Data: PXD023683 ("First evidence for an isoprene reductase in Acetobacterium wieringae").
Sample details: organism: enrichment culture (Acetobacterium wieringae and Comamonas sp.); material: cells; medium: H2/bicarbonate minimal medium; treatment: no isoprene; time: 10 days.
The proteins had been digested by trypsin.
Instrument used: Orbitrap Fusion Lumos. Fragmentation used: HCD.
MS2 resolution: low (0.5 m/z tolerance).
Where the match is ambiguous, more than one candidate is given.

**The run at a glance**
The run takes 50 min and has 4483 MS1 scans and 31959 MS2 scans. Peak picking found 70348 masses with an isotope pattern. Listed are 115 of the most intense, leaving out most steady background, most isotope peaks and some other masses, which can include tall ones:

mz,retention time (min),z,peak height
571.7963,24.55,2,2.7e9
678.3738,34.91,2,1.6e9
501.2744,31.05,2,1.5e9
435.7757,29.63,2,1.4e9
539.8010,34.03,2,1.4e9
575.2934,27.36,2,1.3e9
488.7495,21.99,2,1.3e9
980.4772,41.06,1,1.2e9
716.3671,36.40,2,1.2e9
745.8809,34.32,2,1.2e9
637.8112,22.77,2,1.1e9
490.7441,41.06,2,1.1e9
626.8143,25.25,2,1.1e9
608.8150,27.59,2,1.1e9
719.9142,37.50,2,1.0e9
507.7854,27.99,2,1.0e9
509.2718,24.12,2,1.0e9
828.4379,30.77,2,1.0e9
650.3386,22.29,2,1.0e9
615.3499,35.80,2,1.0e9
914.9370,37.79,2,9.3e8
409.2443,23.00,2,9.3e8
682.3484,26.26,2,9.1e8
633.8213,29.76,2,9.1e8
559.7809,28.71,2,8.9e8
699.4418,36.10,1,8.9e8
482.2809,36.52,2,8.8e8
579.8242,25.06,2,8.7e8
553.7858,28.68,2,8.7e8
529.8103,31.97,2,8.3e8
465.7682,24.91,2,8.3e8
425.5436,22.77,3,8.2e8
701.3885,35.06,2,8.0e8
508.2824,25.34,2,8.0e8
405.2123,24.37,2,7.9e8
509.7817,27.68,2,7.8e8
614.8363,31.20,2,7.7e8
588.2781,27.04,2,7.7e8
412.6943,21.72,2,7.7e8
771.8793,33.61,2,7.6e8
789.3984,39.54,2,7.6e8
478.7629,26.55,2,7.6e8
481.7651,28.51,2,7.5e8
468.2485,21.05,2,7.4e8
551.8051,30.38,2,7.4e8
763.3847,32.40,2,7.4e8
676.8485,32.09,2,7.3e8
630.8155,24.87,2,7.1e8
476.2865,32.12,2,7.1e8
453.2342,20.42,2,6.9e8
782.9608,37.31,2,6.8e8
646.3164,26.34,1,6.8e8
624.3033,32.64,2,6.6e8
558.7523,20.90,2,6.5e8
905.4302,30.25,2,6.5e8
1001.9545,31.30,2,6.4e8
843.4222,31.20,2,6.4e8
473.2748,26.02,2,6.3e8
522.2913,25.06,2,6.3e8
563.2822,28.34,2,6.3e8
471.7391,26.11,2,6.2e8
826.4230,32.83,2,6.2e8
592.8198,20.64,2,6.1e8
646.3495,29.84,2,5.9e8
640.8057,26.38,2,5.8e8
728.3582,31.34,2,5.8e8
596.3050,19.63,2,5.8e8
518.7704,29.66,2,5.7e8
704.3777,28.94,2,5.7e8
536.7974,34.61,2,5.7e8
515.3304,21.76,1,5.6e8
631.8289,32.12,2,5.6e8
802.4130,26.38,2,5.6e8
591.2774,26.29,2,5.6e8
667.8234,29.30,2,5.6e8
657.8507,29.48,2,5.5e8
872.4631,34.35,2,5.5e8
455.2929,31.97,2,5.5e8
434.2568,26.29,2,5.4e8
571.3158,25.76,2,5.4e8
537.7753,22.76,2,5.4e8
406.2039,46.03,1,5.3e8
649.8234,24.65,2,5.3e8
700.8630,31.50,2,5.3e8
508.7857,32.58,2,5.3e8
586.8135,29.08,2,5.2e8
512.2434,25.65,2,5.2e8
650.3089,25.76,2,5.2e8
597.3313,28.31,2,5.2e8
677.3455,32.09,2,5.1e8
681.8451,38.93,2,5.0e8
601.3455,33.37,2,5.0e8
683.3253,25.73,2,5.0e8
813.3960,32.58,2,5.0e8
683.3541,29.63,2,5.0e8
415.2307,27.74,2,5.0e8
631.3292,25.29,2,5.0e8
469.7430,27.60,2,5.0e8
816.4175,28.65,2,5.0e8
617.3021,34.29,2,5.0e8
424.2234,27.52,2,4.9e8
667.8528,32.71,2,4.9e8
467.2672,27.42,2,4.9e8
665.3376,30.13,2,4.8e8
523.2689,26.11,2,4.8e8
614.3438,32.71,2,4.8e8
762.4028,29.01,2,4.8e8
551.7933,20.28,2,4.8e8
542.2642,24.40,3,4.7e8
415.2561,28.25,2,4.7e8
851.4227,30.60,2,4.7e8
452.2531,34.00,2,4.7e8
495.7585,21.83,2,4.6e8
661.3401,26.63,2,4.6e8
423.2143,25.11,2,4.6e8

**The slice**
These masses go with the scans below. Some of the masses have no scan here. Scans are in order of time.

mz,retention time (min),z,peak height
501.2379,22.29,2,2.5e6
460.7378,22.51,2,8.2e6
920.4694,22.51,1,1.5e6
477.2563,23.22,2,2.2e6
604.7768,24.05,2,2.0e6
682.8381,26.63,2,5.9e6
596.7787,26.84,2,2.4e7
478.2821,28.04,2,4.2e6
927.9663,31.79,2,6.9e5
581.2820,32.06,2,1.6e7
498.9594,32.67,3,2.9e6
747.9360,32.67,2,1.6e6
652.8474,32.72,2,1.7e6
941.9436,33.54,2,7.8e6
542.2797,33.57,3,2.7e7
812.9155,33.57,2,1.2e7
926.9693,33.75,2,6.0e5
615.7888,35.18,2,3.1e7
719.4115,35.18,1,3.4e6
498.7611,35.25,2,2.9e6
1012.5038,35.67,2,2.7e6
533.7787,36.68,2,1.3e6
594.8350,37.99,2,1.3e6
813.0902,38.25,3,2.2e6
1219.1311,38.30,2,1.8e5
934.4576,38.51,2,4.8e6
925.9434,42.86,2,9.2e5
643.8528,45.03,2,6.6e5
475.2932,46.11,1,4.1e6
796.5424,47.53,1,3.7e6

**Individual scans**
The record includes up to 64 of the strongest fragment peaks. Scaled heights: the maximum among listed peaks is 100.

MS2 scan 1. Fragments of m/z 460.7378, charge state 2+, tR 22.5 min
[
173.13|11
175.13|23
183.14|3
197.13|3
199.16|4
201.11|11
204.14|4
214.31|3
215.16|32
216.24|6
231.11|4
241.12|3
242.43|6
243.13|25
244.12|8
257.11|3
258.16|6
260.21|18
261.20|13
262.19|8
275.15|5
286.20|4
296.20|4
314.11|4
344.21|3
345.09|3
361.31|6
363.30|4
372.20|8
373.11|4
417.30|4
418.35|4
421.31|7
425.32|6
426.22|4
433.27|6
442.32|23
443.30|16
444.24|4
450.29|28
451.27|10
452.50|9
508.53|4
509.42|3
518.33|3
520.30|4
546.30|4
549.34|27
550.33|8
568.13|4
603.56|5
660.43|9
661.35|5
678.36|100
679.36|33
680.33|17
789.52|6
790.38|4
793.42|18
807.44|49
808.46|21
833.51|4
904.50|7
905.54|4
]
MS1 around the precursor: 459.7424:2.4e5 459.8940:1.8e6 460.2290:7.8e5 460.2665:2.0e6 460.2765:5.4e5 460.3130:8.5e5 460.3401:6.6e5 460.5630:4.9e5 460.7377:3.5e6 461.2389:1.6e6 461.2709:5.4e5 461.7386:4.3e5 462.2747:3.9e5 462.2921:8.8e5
Ions assigned:
ion	m/z
y(1)	175.13
a(2)	215.16
b(2)	243.13
y(2)	262.19
y(5)^2	275.15
a(3)	344.21
y(3)	363.30
b(3)	372.20
y(4)-NH3	433.27
y(4)	450.29
y(4) 13C	451.27
y(5)	549.34
y(5) 13C	550.33
y(6)-H2O	660.43
y(6)	678.36
y(6) 13C	679.36
y(7)	807.44
y(7) 13C	808.46
Candidate peptides:
1. IEEVSTSR | almost certain, 99%

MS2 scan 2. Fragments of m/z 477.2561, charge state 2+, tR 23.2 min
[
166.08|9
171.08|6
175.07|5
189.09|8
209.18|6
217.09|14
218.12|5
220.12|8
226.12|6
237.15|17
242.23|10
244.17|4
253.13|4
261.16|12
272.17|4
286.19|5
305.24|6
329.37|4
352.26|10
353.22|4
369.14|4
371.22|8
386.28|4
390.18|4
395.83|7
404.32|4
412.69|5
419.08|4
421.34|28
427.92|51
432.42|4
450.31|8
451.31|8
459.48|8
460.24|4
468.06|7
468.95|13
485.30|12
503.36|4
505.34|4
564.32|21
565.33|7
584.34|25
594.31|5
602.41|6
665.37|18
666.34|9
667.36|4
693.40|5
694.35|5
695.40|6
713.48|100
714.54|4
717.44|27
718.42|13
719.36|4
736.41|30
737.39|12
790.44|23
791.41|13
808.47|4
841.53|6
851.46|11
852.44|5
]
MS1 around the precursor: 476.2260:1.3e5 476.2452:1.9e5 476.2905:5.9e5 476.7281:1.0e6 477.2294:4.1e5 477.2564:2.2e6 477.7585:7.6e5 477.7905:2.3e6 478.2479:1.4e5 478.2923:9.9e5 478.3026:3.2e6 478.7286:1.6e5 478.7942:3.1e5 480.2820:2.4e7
Ions assigned:
ion	m/z
a(2)	209.18
b(2)-NH3	220.12
b(2)	237.15
y(2)-NH3	244.17
y(2)	261.16
b(3)	352.26
y(3)	390.18
y(7)^2	427.92
b(4)	451.31
y(4)-H2O	485.30
y(4)	503.36
b(5)	564.32
b(5) 13C	565.33
y(5)-H2O	584.34
y(5)	602.41
a(6)	665.37
b(6)	693.40
y(6)	717.44
y(6) 13C	718.42
b(7)-NH3	790.44
b(7)-NH3 13C	791.41
Candidate peptides:
1. VHDVLENK | almost certain, 99%

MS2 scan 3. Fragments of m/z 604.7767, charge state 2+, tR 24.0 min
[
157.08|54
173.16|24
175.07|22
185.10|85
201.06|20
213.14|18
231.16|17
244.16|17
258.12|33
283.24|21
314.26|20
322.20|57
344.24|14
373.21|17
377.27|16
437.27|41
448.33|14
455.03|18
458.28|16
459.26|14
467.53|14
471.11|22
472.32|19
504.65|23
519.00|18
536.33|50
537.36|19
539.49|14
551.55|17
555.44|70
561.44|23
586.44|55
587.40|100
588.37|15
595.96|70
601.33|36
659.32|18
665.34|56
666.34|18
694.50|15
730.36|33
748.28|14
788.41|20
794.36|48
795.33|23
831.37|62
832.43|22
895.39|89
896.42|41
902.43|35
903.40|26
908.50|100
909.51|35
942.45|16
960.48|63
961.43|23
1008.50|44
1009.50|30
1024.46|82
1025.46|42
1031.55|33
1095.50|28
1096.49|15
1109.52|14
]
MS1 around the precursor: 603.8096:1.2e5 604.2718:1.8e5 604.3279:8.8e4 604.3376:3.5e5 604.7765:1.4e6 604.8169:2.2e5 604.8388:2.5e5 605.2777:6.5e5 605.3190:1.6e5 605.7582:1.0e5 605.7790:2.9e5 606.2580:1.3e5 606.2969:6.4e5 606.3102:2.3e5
Ions assigned:
ion	m/z
a(2) or y(1)-H2O	157.08
y(1)	175.07
b(2)	185.10
b(3)	314.26
y(2)	322.20
y(3)	437.27
y(7)^2	448.33
y(4)	536.33
y(4) 13C	537.36
p-H2O^2	595.96
y(5)	665.34
y(5) 13C	666.34
y(6)	794.36
y(6) 13C	795.33
y(7)	895.39
y(7) 13C	896.42
y(8)	1024.46
y(8) 13C	1025.46
y(9)	1095.50
y(9) 13C	1096.49
Candidate peptides:
1. LAETEEVDM(+15.99)R | almost certain, 99%

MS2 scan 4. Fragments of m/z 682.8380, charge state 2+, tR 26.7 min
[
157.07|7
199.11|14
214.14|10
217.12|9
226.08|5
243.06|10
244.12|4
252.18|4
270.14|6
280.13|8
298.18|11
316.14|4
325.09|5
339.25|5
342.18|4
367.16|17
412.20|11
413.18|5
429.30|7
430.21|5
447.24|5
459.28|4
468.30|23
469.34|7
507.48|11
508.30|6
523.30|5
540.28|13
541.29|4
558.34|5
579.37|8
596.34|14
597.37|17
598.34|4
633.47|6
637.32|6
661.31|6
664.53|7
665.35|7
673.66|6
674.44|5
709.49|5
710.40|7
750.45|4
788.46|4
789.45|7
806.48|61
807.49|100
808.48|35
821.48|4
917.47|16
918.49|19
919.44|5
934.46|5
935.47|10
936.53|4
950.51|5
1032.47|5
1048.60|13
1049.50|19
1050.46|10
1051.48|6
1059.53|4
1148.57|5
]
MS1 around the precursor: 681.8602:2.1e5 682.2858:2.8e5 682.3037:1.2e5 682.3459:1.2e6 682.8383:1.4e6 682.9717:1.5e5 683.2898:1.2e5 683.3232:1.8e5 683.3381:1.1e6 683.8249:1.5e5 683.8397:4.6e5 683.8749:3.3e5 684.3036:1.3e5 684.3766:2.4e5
Ions assigned:
ion	m/z
b(2)-H2O	199.11
b(2)	217.12
b(3)-H2O	298.18
b(3)	316.14
y(3)	367.16
b(4)-H2O	412.20
b(4)	430.21
y(4)	468.30
y(4) 13C	469.34
b(5)-H2O	540.28
b(5)	558.34
y(5)-H2O	579.37
y(5)	597.37
y(5) 13C	598.34
b(6)-H2O	637.32
y(6)	710.40
b(7)-H2O	750.45
y(7)-H2O	789.45
y(7)	807.49
y(7) 13C	808.48
y(8)-H2O	917.47
y(8)-NH3	918.49
y(8)-NH3 13C	919.44
y(8)	935.47
y(8) 13C	936.53
y(9)-NH3	1032.47
y(9)	1049.50
y(9) 13C	1050.46
y(10)	1148.57
Candidate peptides:
1. ESVNQPIQ(+0.98)TGYK | highly likely, 95%

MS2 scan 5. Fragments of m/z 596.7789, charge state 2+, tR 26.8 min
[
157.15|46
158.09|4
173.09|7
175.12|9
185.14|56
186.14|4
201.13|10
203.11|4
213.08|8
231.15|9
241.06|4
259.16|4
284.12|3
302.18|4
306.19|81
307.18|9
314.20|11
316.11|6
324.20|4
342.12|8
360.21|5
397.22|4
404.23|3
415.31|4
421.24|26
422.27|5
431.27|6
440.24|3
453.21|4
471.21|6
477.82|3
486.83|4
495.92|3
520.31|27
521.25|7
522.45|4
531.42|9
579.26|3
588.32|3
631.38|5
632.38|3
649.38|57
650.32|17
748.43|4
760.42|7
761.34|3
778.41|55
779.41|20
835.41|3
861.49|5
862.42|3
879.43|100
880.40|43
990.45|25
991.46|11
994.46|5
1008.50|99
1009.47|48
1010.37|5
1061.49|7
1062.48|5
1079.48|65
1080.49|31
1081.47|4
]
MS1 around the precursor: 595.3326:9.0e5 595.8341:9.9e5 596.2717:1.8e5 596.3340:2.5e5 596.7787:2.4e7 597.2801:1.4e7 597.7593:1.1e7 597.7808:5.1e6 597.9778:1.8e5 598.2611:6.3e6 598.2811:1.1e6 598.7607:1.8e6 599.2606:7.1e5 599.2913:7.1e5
Relative to scan 3, the neutral mass is about 16.00 Da lighter. The peaks in common include scan 3's b(2), b(3) and y(1). Shifted by that mass: scan 3's y(2) to 306.19, y(3) to 421.24, y(4) to 520.31, y(5) to 649.38, y(6) to 778.41.
Ions assigned:
ion	m/z
a(2) or y(1)-H2O	157.15
y(1)	175.12
b(2)	185.14
y(2)	306.19
b(3)	314.20
b(4)-H2O	397.22
y(3)-NH3	404.23
b(4)	415.31
y(3)	421.24
y(3) 13C	422.27
y(7)^2	440.24
y(4)	520.31
y(4) 13C	521.25
y(9)-H2O^2	531.42
y(5)-H2O	631.38
y(5)	649.38
y(5) 13C	650.32
y(6)-H2O	760.42
y(6)	778.41
y(6) 13C	779.41
y(7)-H2O	861.49
y(7)	879.43
y(7) 13C	880.40
y(8)-H2O or a(9)	990.45
y(8)	1008.50
y(8) 13C	1009.47
y(9)-H2O	1061.49
y(9)	1079.48
y(9) 13C	1080.49
Candidate peptides:
1. LAETEEVDMR | almost certain, 99%

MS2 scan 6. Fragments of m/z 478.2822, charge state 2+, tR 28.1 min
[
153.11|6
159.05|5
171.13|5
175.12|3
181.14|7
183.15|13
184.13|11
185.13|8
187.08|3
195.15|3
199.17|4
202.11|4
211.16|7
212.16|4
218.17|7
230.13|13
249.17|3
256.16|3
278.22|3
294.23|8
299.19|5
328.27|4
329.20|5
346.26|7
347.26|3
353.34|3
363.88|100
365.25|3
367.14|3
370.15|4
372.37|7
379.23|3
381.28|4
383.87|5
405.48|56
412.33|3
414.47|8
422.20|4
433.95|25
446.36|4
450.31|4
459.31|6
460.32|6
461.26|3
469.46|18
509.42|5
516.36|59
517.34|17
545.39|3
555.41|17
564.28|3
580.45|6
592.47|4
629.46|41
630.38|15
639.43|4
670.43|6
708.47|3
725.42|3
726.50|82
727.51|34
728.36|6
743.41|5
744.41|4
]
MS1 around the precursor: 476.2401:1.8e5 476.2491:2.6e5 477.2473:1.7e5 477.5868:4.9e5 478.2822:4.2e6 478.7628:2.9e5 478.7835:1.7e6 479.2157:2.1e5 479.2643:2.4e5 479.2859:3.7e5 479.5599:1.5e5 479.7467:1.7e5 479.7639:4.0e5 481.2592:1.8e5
Ions assigned:
ion	m/z
a(3)	202.11
y(2)	218.17
b(3)	230.13
a(4)	299.19
y(3)-H2O	328.27
y(3)-NH3	329.20
y(3)	346.26
y(7)^2	363.88
y(8)-H2O^2	405.48
b(5)-H2O	422.20
y(9)-H2O^2	433.95
y(4)	459.31
p-H2O^2	469.46
y(5)	516.36
y(5) 13C	517.34
b(7)-H2O	592.47
y(6)	629.46
y(6) 13C	630.38
y(7)	726.50
y(7) 13C	727.51
Candidate peptides:
1. AGTPLGLQAK | almost certain, 99%

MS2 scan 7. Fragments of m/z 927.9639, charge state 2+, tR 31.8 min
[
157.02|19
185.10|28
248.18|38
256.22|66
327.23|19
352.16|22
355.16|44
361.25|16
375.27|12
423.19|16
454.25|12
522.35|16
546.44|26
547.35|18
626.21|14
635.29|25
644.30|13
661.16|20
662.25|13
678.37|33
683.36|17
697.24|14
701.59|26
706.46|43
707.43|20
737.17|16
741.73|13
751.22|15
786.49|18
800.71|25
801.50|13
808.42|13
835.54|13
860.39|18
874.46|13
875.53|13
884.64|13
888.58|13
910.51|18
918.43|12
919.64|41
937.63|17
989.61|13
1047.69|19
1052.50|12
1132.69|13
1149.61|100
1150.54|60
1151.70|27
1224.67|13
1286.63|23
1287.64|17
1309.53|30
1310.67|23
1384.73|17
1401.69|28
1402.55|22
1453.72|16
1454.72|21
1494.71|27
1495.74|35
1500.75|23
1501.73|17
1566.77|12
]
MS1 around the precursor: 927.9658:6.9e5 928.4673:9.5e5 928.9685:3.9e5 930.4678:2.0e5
Ions assigned:
ion	m/z
b(2)	185.10
y(2)	248.18
b(3)	256.22
a(4)	327.23
b(4)	355.16
y(3)	361.25
b(5)	454.25
y(5)	546.44
y(6)-NH3 or y(11)^2	644.30
a(7)	678.37
y(12)^2	701.59
b(7)	706.46
b(7) 13C	707.43
y(14)^2	800.71
y(7)	808.42
b(9)	918.43
y(8)	937.63
y(9)	1052.50
y(10)	1149.61
y(10) 13C	1150.54
y(11)	1286.63
y(11) 13C	1287.64
b(12)	1309.53
b(12) 13C	1310.67
y(12)	1401.69
y(12) 13C	1402.55
b(14)	1494.71
y(13)	1500.75
y(13) 13C	1501.73
Candidate peptides:
1. ALAVVDHPDEFDGQLTK | almost certain, 99%

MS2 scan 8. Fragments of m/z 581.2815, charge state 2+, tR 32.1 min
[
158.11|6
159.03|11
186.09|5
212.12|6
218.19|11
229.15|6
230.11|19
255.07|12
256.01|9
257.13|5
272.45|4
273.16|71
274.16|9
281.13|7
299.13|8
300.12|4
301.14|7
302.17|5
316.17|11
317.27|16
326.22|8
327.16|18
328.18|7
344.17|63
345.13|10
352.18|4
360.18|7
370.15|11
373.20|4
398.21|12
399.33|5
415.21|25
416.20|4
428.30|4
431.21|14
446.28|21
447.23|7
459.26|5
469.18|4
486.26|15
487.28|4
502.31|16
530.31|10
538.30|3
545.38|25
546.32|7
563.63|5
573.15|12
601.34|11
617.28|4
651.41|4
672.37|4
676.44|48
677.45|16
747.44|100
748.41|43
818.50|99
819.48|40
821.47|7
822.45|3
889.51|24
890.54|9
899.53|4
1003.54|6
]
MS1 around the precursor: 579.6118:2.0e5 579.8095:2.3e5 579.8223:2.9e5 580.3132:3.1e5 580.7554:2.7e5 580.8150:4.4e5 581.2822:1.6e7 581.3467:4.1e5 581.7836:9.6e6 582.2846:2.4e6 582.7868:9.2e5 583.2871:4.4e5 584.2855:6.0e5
Ions assigned:
ion	m/z
b(1)	159.03
y(2)	218.19
b(2)-H2O	255.07
b(2)	273.16
a(3)	316.17
y(3)	317.27
b(3)-H2O	326.22
b(3)-NH3	327.16
b(3)	344.17
b(4)-NH3	398.21
b(4)	415.21
b(4) 13C	416.20
y(4)-H2O	428.30
y(4)	446.28
y(4) 13C	447.23
b(5)-NH3	469.18
b(5)	486.26
b(5) 13C	487.28
y(10)^2	502.31
y(5)	545.38
y(5) 13C	546.32
b(6)	617.28
y(6)	676.44
y(6) 13C	677.45
y(7)	747.44
y(7) 13C	748.41
y(8)	818.50
y(8) 13C	819.48
y(9)	889.51
y(9) 13C	890.54
y(10)	1003.54
Candidate peptides:
1. (+43.01)-DNAAAMVEVAK | about even, 50%
2. anything else | about even, 50%

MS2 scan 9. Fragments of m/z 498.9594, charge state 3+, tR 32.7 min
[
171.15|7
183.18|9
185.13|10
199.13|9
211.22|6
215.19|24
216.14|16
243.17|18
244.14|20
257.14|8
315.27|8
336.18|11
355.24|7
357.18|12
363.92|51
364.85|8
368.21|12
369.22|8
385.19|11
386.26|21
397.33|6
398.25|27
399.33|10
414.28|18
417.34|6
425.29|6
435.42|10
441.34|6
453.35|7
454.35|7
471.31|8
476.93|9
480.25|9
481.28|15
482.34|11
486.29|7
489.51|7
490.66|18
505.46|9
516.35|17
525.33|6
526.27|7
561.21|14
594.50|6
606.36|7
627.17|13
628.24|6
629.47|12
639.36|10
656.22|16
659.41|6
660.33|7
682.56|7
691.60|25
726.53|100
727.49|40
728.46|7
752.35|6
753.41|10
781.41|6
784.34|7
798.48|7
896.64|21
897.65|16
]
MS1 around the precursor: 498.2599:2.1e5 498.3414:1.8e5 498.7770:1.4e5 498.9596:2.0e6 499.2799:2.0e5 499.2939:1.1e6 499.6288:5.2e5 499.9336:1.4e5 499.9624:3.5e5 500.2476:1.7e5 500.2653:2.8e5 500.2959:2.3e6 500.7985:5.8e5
Ions assigned:
ion	m/z
a(2)	215.19
b(2)	243.17
y(5)^2	315.27
b(3)	357.18
y(6)^2	363.92
b(7)^2	385.19
y(3)	417.34
b(9)-H2O^2	481.28
b(4)	486.29
y(9)^2	505.46
y(4)	516.35
y(11)^2	627.17
y(5)	629.47
b(6)	656.22
y(12)^2	691.60
y(6)	726.53
y(6) 13C	727.49
y(8)	896.64
Candidate peptides:
1. IENELGIPIVNKR | almost certain, 99%

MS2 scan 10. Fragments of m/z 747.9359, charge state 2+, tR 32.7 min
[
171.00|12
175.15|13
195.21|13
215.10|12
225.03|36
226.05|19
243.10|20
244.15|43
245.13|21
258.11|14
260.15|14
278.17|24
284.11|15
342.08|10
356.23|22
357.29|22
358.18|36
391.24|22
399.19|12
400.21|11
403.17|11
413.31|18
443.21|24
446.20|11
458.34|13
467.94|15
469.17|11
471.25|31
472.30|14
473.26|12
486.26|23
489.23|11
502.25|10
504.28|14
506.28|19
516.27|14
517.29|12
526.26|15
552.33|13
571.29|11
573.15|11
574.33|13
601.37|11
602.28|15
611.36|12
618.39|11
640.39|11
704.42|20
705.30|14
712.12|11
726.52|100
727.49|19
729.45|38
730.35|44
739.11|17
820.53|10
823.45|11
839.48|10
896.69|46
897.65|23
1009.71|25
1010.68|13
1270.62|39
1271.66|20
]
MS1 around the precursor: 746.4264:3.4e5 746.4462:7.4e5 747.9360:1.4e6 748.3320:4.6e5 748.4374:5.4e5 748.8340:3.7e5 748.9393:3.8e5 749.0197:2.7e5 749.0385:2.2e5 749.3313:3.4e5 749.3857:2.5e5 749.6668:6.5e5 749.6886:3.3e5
Same neutral mass as scan 9, in a different charge state and at about the same time. Shared peaks include scan 9's b(2), b(3), b(4), y(4), y(6) and y(8).
Ions assigned:
ion	m/z
y(1)	175.15
a(2)	215.10
b(2)-H2O	225.03
b(2)	243.10
b(3)	357.29
a(4)	458.34
b(4)	486.26
y(4)	516.27
a(5)	571.29
y(5)-H2O	611.36
y(6)	726.52
y(6) 13C	727.49
p-H2O^2	739.11
y(7)	839.48
y(8)	896.69
y(8) 13C	897.65
y(9)	1009.71
y(9) 13C	1010.68
Candidate peptides:
1. IENELGIPIVNKR | almost certain, 99%

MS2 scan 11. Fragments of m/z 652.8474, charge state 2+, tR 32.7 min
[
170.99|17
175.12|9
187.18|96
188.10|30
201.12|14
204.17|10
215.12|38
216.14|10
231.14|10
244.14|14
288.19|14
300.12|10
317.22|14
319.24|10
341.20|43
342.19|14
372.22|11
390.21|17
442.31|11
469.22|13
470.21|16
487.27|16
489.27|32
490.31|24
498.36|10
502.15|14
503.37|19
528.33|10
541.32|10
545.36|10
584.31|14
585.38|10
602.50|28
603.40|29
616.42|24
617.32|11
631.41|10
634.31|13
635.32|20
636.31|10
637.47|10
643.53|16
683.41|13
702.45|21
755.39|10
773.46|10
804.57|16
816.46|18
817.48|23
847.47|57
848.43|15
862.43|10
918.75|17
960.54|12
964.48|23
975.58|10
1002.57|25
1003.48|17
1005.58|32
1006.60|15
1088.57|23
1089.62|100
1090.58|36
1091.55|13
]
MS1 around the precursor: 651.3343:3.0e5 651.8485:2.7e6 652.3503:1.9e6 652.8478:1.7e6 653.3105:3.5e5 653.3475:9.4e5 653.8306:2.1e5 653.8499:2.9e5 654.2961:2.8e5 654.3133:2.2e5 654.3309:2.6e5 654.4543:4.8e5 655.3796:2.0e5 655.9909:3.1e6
Ions assigned:
ion	m/z
b(2)	170.99
y(2)-NH3	231.14
b(3)	300.12
y(3)	319.24
y(4)-H2O	372.22
y(4)	390.21
y(5)	503.37
b(6)-NH3	541.32
y(6)	616.42
y(6) 13C	617.32
y(8)	804.57
y(10)	1005.58
y(10) 13C	1006.60
Candidate peptides:
1. GLESNGMILAATK | highly likely, 90%

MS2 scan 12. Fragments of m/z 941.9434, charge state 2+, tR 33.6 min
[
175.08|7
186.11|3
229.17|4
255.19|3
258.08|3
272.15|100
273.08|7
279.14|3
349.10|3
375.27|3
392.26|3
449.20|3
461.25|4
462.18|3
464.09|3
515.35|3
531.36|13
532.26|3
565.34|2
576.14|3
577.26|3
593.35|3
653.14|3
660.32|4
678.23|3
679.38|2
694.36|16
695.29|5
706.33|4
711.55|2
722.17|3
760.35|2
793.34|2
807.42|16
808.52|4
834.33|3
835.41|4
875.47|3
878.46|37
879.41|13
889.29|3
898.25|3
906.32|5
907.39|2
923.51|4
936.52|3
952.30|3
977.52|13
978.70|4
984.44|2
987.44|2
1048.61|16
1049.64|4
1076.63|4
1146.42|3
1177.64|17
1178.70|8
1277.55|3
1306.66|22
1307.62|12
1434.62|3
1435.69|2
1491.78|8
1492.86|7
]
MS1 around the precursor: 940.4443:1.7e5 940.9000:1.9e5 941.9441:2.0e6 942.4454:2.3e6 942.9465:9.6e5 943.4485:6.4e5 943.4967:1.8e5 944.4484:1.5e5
Ions assigned:
ion	m/z
y(1)	175.08
b(2)	229.17
y(2)-NH3	255.19
y(2)	272.15
b(3)	392.26
b(4)	449.20
y(5)	531.36
y(5) 13C	532.26
b(5)	577.26
y(6)	694.36
y(6) 13C	695.29
b(6)	706.33
y(7)	807.42
y(7) 13C	808.52
b(7)	835.41
y(8)	878.46
y(8) 13C	879.41
b(8)	906.32
b(8) 13C	907.39
y(9)	977.52
y(9) 13C	978.70
b(9)-H2O	987.44
y(10)	1048.61
y(10) 13C	1049.64
b(10)	1076.63
y(11)	1177.64
y(11) 13C	1178.70
y(12)	1306.66
y(12) 13C	1307.62
y(14)	1491.78
y(14) 13C	1492.86
Candidate peptides:
1. LDYGQEEAVALYGSDPR | almost certain, 99%

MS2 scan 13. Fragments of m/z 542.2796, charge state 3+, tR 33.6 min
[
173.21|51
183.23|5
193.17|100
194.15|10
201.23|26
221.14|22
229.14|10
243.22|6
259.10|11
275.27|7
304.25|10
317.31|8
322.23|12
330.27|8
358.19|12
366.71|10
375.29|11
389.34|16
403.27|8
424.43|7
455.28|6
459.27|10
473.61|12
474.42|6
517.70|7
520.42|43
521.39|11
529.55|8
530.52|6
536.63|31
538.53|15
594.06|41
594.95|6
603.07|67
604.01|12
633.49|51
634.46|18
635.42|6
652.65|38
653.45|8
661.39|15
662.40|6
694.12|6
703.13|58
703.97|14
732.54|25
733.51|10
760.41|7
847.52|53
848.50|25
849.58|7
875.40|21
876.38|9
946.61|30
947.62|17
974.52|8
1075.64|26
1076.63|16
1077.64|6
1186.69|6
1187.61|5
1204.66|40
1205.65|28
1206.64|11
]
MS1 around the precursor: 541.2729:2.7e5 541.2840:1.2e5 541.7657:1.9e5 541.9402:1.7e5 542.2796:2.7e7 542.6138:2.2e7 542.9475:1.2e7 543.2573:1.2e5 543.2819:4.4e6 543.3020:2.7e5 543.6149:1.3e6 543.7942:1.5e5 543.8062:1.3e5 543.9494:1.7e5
Ions assigned:
ion	m/z
a(2)	193.17
b(2)	221.14
y(2)	275.27
b(3)-H2O	304.25
y(5)^2	317.31
b(3)	322.23
y(6)^2	366.71
y(3)	389.34
b(4)-H2O	403.27
y(7)^2	424.43
y(4)	520.42
y(4) 13C	521.39
y(9)-H2O^2	529.55
p-H2O^3	536.63
y(9)^2	538.53
y(10)-H2O^2	594.06
y(10)^2	603.07
y(5)	633.49
y(5) 13C	634.46
y(11)^2	652.65
b(6)-H2O	661.39
b(6)-H2O 13C	662.40
y(12)-H2O^2	694.12
y(12)^2	703.13
y(6)	732.54
y(6) 13C	733.51
b(7)-H2O	760.41
y(7)	847.52
y(7) 13C	848.50
b(8)-H2O	875.40
b(8)-H2O 13C	876.38
y(8)	946.61
y(8) 13C	947.62
b(9)-H2O	974.52
y(9)	1075.64
y(9) 13C	1076.63
y(10)-H2O	1186.69
y(10)	1204.66
y(10) 13C	1205.65
Candidate peptides:
1. GYTVEEVDVLMNKK | almost certain, 99%

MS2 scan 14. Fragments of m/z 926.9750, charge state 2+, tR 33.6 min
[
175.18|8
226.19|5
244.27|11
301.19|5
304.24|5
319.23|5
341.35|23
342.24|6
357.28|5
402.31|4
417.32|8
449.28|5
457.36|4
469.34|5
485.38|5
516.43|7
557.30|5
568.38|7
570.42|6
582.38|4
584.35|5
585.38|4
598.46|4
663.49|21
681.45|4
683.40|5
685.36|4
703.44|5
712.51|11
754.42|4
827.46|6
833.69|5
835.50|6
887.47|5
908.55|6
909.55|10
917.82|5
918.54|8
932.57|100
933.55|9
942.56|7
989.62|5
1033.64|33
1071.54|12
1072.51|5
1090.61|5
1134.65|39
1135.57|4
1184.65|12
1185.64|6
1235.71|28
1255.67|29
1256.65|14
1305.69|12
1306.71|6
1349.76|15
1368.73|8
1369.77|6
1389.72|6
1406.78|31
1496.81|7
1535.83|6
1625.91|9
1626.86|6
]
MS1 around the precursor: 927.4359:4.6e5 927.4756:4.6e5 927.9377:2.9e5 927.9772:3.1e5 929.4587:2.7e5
Ions assigned:
ion	m/z
y(1)	175.18
b(3)	357.28
y(3)	402.31
a(4)	457.36
b(4)	485.38
a(5)	570.42
b(5)	598.46
y(5)	712.51
y(6)	827.46
y(7)	942.56
y(8)	1071.54
y(8) 13C	1072.51
y(9)	1184.65
y(9) 13C	1185.64
y(10)	1255.67
y(10) 13C	1256.65
y(11)	1368.73
y(11) 13C	1369.77
y(12)	1496.81
y(13)	1625.91
y(13) 13C	1626.86
Candidate peptides:
1. KVEQIALEDDYFVQR | almost certain, 99%

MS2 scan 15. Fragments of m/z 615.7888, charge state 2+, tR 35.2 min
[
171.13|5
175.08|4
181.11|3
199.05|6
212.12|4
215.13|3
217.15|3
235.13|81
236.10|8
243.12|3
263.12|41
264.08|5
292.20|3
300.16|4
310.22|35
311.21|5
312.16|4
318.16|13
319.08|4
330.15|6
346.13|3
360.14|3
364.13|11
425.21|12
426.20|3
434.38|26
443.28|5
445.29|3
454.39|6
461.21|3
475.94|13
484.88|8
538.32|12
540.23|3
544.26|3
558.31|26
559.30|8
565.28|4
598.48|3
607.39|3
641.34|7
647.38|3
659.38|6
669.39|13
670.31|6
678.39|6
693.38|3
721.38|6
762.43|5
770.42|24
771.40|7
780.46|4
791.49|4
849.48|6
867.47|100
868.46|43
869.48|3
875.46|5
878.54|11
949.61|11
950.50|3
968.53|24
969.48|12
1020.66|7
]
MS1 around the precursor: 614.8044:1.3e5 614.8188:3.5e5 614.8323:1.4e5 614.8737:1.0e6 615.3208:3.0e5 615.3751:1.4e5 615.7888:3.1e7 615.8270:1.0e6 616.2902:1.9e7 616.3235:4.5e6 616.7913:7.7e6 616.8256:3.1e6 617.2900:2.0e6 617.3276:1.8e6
Ions assigned:
ion	m/z
a(2)	235.13
b(2)	263.12
y(2)-H2O	292.20
y(2)	310.22
b(3)-H2O	346.13
b(3)	364.13
y(3)	425.21
y(3) 13C	426.20
y(7)^2	434.38
b(4)-H2O	443.28
b(4)	461.21
y(8)-H2O^2	475.94
y(8)^2	484.88
y(4)	538.32
b(5)-H2O	544.26
y(9)^2	558.31
y(5)	669.39
y(5) 13C	670.31
b(6)	693.38
y(6)	770.42
y(6) 13C	771.40
y(7)-H2O	849.48
y(7)	867.47
y(7) 13C	868.46
y(8)	968.53
y(8) 13C	969.48
Candidate peptides:
1. DFTPTMLDYK | almost certain, 99%

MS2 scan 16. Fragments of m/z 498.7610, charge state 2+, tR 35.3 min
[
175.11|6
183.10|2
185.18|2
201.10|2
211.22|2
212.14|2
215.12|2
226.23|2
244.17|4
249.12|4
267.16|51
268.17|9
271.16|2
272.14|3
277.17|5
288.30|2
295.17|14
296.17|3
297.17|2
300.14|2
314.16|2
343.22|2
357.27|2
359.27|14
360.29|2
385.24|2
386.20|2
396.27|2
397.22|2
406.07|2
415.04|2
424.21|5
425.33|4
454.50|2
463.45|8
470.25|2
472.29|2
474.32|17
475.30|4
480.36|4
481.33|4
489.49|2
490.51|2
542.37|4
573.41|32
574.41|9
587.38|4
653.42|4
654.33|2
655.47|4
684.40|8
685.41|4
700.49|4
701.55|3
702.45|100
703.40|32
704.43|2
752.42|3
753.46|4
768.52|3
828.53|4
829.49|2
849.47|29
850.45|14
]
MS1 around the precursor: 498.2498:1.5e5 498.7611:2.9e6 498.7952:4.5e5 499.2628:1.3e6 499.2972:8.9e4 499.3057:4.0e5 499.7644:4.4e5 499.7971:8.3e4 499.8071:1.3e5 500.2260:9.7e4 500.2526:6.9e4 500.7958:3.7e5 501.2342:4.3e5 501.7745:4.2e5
Ions assigned:
ion	m/z
y(1)	175.11
a(2)	267.16
b(2)-H2O	277.17
y(2)	288.30
b(2)	295.17
y(3)	359.27
y(3) 13C	360.29
b(3)	424.21
y(4)	474.32
y(4) 13C	475.30
y(5)	573.41
y(5) 13C	574.41
y(6)-H2O	684.40
y(6)	702.45
y(6) 13C	703.40
y(7)	849.47
y(7) 13C	850.45
Candidate peptides:
1. FFEVDALR | almost certain, 99%

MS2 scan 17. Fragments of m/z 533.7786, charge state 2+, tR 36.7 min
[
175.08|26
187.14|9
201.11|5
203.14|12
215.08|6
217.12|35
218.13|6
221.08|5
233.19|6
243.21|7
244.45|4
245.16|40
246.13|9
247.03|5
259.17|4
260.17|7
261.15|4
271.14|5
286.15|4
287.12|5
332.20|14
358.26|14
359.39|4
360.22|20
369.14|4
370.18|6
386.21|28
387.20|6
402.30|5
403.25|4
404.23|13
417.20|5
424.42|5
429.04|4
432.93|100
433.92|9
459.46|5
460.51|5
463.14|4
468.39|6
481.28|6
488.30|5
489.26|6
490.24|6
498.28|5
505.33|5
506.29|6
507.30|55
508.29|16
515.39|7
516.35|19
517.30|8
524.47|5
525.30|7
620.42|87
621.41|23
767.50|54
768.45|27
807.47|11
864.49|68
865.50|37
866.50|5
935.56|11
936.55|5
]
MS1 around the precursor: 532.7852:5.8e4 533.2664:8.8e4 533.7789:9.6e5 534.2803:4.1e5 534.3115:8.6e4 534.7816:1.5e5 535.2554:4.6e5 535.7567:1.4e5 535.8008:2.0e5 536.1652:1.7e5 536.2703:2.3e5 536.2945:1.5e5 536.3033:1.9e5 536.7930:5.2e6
Ions assigned:
ion	m/z
a(2) or y(1)	175.08
b(2)	203.14
y(2)-NH3	286.15
y(3)	360.22
y(7)^2	432.93
y(8)^2	468.39
y(4)-H2O	489.26
y(4)	507.30
y(4) 13C	508.29
y(5)	620.42
y(5) 13C	621.41
y(6)	767.50
y(6) 13C	768.45
y(7)	864.49
y(7) 13C	865.50
y(8)	935.56
y(8) 13C	936.55
Candidate peptides:
1. MAPFIFGQR | almost certain, 99%

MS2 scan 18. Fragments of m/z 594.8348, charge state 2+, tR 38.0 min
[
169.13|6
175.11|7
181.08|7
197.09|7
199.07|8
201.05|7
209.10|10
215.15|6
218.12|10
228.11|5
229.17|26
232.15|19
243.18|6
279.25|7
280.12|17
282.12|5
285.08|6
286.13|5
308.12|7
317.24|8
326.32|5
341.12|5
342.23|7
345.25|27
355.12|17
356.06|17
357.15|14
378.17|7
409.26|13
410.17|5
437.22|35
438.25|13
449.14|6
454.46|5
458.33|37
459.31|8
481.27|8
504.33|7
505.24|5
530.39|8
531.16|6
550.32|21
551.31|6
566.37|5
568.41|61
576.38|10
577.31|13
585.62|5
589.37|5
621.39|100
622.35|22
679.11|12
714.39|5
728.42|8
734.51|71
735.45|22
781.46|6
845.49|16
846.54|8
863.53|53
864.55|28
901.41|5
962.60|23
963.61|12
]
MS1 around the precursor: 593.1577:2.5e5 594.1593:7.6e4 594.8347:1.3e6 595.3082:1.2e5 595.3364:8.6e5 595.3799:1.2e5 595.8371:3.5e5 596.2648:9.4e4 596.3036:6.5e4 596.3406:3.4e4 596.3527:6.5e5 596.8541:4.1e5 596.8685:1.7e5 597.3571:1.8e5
Ions assigned:
ion	m/z
y(1)	175.11
a(2)	199.07
b(2)-H2O	209.10
y(2)-NH3	215.15
y(2)	232.15
b(3)-H2O	308.12
b(3)	326.32
y(3)	345.25
b(4)-H2O	437.22
b(4)-H2O 13C	438.25
y(4)	458.33
y(4) 13C	459.31
y(9)^2	530.39
b(5)-H2O	550.32
b(5)-H2O 13C	551.31
b(5)	568.41
y(5)	621.39
y(5) 13C	622.35
y(6)	734.51
y(6) 13C	735.45
y(7)-H2O	845.49
y(7)	863.53
y(7) 13C	864.55
y(8)	962.60
y(8) 13C	963.61
Candidate peptides:
1. EPVELYLLGR | almost certain, 99%

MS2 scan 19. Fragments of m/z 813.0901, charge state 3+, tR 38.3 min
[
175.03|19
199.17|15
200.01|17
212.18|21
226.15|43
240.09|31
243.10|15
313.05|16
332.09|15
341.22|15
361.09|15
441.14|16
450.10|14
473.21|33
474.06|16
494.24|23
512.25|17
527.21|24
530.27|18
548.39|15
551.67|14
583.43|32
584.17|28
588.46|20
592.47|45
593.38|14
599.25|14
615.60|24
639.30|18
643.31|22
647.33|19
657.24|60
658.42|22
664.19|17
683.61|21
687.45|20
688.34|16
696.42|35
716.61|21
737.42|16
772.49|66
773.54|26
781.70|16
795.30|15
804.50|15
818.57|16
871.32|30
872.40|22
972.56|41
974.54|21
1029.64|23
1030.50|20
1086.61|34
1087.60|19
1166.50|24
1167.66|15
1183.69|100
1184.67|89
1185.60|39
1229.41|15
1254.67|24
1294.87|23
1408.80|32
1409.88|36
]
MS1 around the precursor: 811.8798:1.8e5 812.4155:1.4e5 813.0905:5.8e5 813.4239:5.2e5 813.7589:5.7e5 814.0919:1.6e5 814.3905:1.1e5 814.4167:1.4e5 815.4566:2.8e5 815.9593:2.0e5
Ions assigned:
ion	m/z
y(1)	175.03
b(3)-H2O	240.09
y(4)	473.21
y(11)^2	592.47
y(12)-H2O^2	647.33
y(6)	657.24
y(6) 13C	658.42
y(7)	772.49
y(7) 13C	773.54
y(9)	972.56
b(10)	1029.64
y(10)	1086.61
y(10) 13C	1087.60
y(11) or y(22)^2	1183.69
b(12)	1254.67
y(13)	1408.80
Candidate peptides:
1. ASVEPTTTELPQPNTVDAILNAR | highly likely, 90%

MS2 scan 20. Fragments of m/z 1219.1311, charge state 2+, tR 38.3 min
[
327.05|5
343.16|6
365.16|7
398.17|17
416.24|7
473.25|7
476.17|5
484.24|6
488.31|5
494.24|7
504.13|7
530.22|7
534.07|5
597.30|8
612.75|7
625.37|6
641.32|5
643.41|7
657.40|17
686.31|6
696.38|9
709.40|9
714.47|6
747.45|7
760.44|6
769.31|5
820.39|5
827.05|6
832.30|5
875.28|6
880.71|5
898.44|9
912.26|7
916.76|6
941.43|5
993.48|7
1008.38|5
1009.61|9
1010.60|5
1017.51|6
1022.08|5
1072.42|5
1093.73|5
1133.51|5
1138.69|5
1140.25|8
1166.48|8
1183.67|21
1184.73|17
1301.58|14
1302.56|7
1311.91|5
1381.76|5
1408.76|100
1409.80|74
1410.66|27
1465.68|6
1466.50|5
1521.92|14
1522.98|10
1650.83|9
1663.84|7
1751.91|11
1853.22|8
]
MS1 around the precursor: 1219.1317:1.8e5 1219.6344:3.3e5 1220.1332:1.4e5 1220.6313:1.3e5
Same neutral mass as scan 19, at another charge and at about the same time. The peaks in common include that scan's y(4), y(6) and y(13).
Ions assigned:
ion	m/z
y(3)-NH3	343.16
y(4)	473.25
b(5)	484.24
y(6)	657.40
b(7)	686.31
b(8)-H2O	769.31
b(9)-H2O	898.44
y(21)^2	1140.25
y(11)	1183.67
y(11) 13C	1184.73
y(13)	1408.76
y(13) 13C	1409.80
b(14)	1465.68
b(14) 13C	1466.50
y(14)	1521.92
y(14) 13C	1522.98
y(15)	1650.83
y(16)	1751.91
Candidate peptides:
1. ASVEPTTTELPQPNTVDAILNAR | almost certain, 99%

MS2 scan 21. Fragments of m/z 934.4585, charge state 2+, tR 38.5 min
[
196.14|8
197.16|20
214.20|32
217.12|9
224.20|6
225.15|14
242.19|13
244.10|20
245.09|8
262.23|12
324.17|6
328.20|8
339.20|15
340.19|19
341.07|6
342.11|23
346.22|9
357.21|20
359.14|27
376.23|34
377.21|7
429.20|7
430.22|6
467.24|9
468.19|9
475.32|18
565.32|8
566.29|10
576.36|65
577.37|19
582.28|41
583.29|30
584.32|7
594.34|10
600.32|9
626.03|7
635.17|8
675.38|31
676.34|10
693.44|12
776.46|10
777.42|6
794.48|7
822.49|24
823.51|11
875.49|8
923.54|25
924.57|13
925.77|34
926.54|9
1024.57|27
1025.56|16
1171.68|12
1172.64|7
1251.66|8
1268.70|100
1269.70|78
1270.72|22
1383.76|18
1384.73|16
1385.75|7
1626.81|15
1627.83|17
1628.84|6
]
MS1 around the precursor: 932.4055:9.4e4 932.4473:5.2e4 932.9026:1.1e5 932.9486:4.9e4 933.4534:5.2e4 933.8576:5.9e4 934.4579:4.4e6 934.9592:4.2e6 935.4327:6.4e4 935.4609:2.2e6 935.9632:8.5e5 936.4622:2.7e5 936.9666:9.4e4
Ions assigned:
ion	m/z
a(2)	214.20
b(2)-H2O	224.20
b(2)-NH3	225.15
b(2)	242.19
y(2)-H2O	244.10
y(2)	262.23
b(3)-H2O	339.20
b(3)-NH3	340.19
b(3)	357.21
y(3)-NH3	359.14
y(3)	376.23
y(3) 13C	377.21
b(4)-H2O	467.24
b(4)-NH3	468.19
y(4)	475.32
y(5)	576.36
y(5) 13C	577.37
b(5)-H2O	582.28
b(5)	600.32
y(11)-H2O^2	626.03
y(11)^2	635.17
y(6)	675.38
y(6) 13C	676.34
y(7)	822.49
y(7) 13C	823.51
y(8)	923.54
y(8) 13C	924.57
p-H2O^2	925.77
y(9)	1024.57
y(9) 13C	1025.56
y(10)	1171.68
y(10) 13C	1172.64
y(11)-NH3	1251.66
y(11)	1268.70
y(11) 13C	1269.70
y(12)	1383.76
y(12) 13C	1384.73
y(14)	1626.81
y(14) 13C	1627.83
Candidate peptides:
1. QLDQDPFTTFVTVNDK | almost certain, 99%

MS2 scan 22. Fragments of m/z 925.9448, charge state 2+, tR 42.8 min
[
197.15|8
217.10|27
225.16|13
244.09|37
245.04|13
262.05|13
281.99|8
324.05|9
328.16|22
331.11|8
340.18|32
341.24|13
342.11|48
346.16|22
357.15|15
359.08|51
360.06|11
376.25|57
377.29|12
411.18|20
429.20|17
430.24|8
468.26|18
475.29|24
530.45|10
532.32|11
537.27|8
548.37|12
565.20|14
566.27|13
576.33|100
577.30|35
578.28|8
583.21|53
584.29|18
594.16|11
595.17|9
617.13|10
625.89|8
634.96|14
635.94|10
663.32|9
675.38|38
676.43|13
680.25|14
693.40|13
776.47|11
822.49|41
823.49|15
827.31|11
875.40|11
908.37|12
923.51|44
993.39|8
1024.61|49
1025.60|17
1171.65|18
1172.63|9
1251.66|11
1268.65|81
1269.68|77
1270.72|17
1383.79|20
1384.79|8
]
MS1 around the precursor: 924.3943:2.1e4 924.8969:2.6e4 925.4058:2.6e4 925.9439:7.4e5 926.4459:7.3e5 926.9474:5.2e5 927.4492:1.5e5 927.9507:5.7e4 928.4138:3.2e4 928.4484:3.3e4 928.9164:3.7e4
Against scan 21, the neutral mass is about 17.03 Da lighter. Shared peaks include that scan's y(6), y(7), y(8), y(9), y(10), y(11), y(11)^2 and y(12). Moved by the same mass: scan 21's b(2) to 225.16, b(3) to 340.18, b(5) to 583.21.
Ions assigned:
ion	m/z
a(2)	197.15
b(2)	225.16
y(2)	262.05
b(3)	340.18
y(3)	376.25
y(3) 13C	377.29
b(4)	468.26
y(4)	475.29
b(5)-H2O	565.20
y(5)	576.33
y(5) 13C	577.30
b(5)	583.21
b(5) 13C	584.29
y(11)-H2O^2	625.89
y(11)^2	634.96
b(6)-NH3	663.32
y(6)	675.38
y(6) 13C	676.43
b(6)	680.25
y(7)	822.49
y(7) 13C	823.49
b(7)	827.31
y(8)	923.51
y(9)	1024.61
y(9) 13C	1025.60
y(10)	1171.65
y(10) 13C	1172.63
y(11)-NH3	1251.66
y(11)	1268.65
y(11) 13C	1269.68
y(12)	1383.79
y(12) 13C	1384.79
Candidate peptides:
1. (-17.03)-QLDQDPFTTFVTVNDK | almost certain, 99%

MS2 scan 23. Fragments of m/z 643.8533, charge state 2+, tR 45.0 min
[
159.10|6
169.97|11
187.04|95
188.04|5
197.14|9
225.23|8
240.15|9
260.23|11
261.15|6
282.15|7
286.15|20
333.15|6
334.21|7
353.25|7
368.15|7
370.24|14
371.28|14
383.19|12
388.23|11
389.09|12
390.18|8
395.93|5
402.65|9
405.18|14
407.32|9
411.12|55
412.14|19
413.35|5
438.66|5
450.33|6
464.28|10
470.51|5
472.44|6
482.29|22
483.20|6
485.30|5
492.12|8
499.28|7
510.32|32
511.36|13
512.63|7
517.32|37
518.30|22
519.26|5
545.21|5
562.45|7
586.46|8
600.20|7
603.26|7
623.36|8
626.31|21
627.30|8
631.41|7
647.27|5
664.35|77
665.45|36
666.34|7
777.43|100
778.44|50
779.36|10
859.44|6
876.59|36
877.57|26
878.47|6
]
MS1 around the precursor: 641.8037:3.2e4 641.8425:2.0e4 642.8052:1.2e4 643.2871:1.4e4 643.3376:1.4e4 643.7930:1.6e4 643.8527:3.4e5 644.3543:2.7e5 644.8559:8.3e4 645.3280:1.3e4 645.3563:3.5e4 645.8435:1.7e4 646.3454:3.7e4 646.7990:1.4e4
Ions assigned:
ion	m/z
a(2)	197.14
b(2)	225.23
y(2)	260.23
b(3)	282.15
y(3)-H2O	370.24
a(4)	383.19
y(3)	388.23
b(4)	411.12
b(4) 13C	412.14
a(5)	482.29
y(4)-H2O	499.28
b(5)	510.32
b(5) 13C	511.36
y(4)	517.32
b(6)	623.36
y(5)-NH3	647.27
y(5)	664.35
y(5) 13C	665.45
y(6)	777.43
y(6) 13C	778.44
y(7)-NH3	859.44
y(7)	876.59
y(7) 13C	877.57
Candidate peptides:
1. (-17.03)-QLGEVLFEQLK | almost certain, 99%

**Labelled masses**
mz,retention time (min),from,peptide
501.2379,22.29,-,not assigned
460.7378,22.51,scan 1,IEEVSTSR
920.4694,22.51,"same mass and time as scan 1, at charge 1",IEEVSTSR
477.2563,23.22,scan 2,VHDVLENK
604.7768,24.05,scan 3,LAETEEVDM(+15.99)R
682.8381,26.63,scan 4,ESVNQPIQ(+0.98)TGYK
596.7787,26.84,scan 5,LAETEEVDMR
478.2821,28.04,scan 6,AGTPLGLQAK
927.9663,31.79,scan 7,ALAVVDHPDEFDGQLTK
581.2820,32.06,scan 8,(+43.01)-DNAAAMVEVAK (only a guess)
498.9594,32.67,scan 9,IENELGIPIVNKR
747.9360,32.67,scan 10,IENELGIPIVNKR
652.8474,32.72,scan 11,GLESNGMILAATK
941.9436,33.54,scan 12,LDYGQEEAVALYGSDPR
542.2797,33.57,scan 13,GYTVEEVDVLMNKK
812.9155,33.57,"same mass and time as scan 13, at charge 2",GYTVEEVDVLMNKK
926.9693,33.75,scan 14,KVEQIALEDDYFVQR
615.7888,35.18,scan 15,DFTPTMLDYK
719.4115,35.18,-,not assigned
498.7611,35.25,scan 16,FFEVDALR
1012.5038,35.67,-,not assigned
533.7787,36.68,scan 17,MAPFIFGQR
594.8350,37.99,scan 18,EPVELYLLGR
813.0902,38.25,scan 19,ASVEPTTTELPQPNTVDAILNAR
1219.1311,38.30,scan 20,ASVEPTTTELPQPNTVDAILNAR
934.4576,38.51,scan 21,QLDQDPFTTFVTVNDK
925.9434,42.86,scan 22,(-17.03)-QLDQDPFTTFVTVNDK
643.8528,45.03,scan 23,(-17.03)-QLGEVLFEQLK
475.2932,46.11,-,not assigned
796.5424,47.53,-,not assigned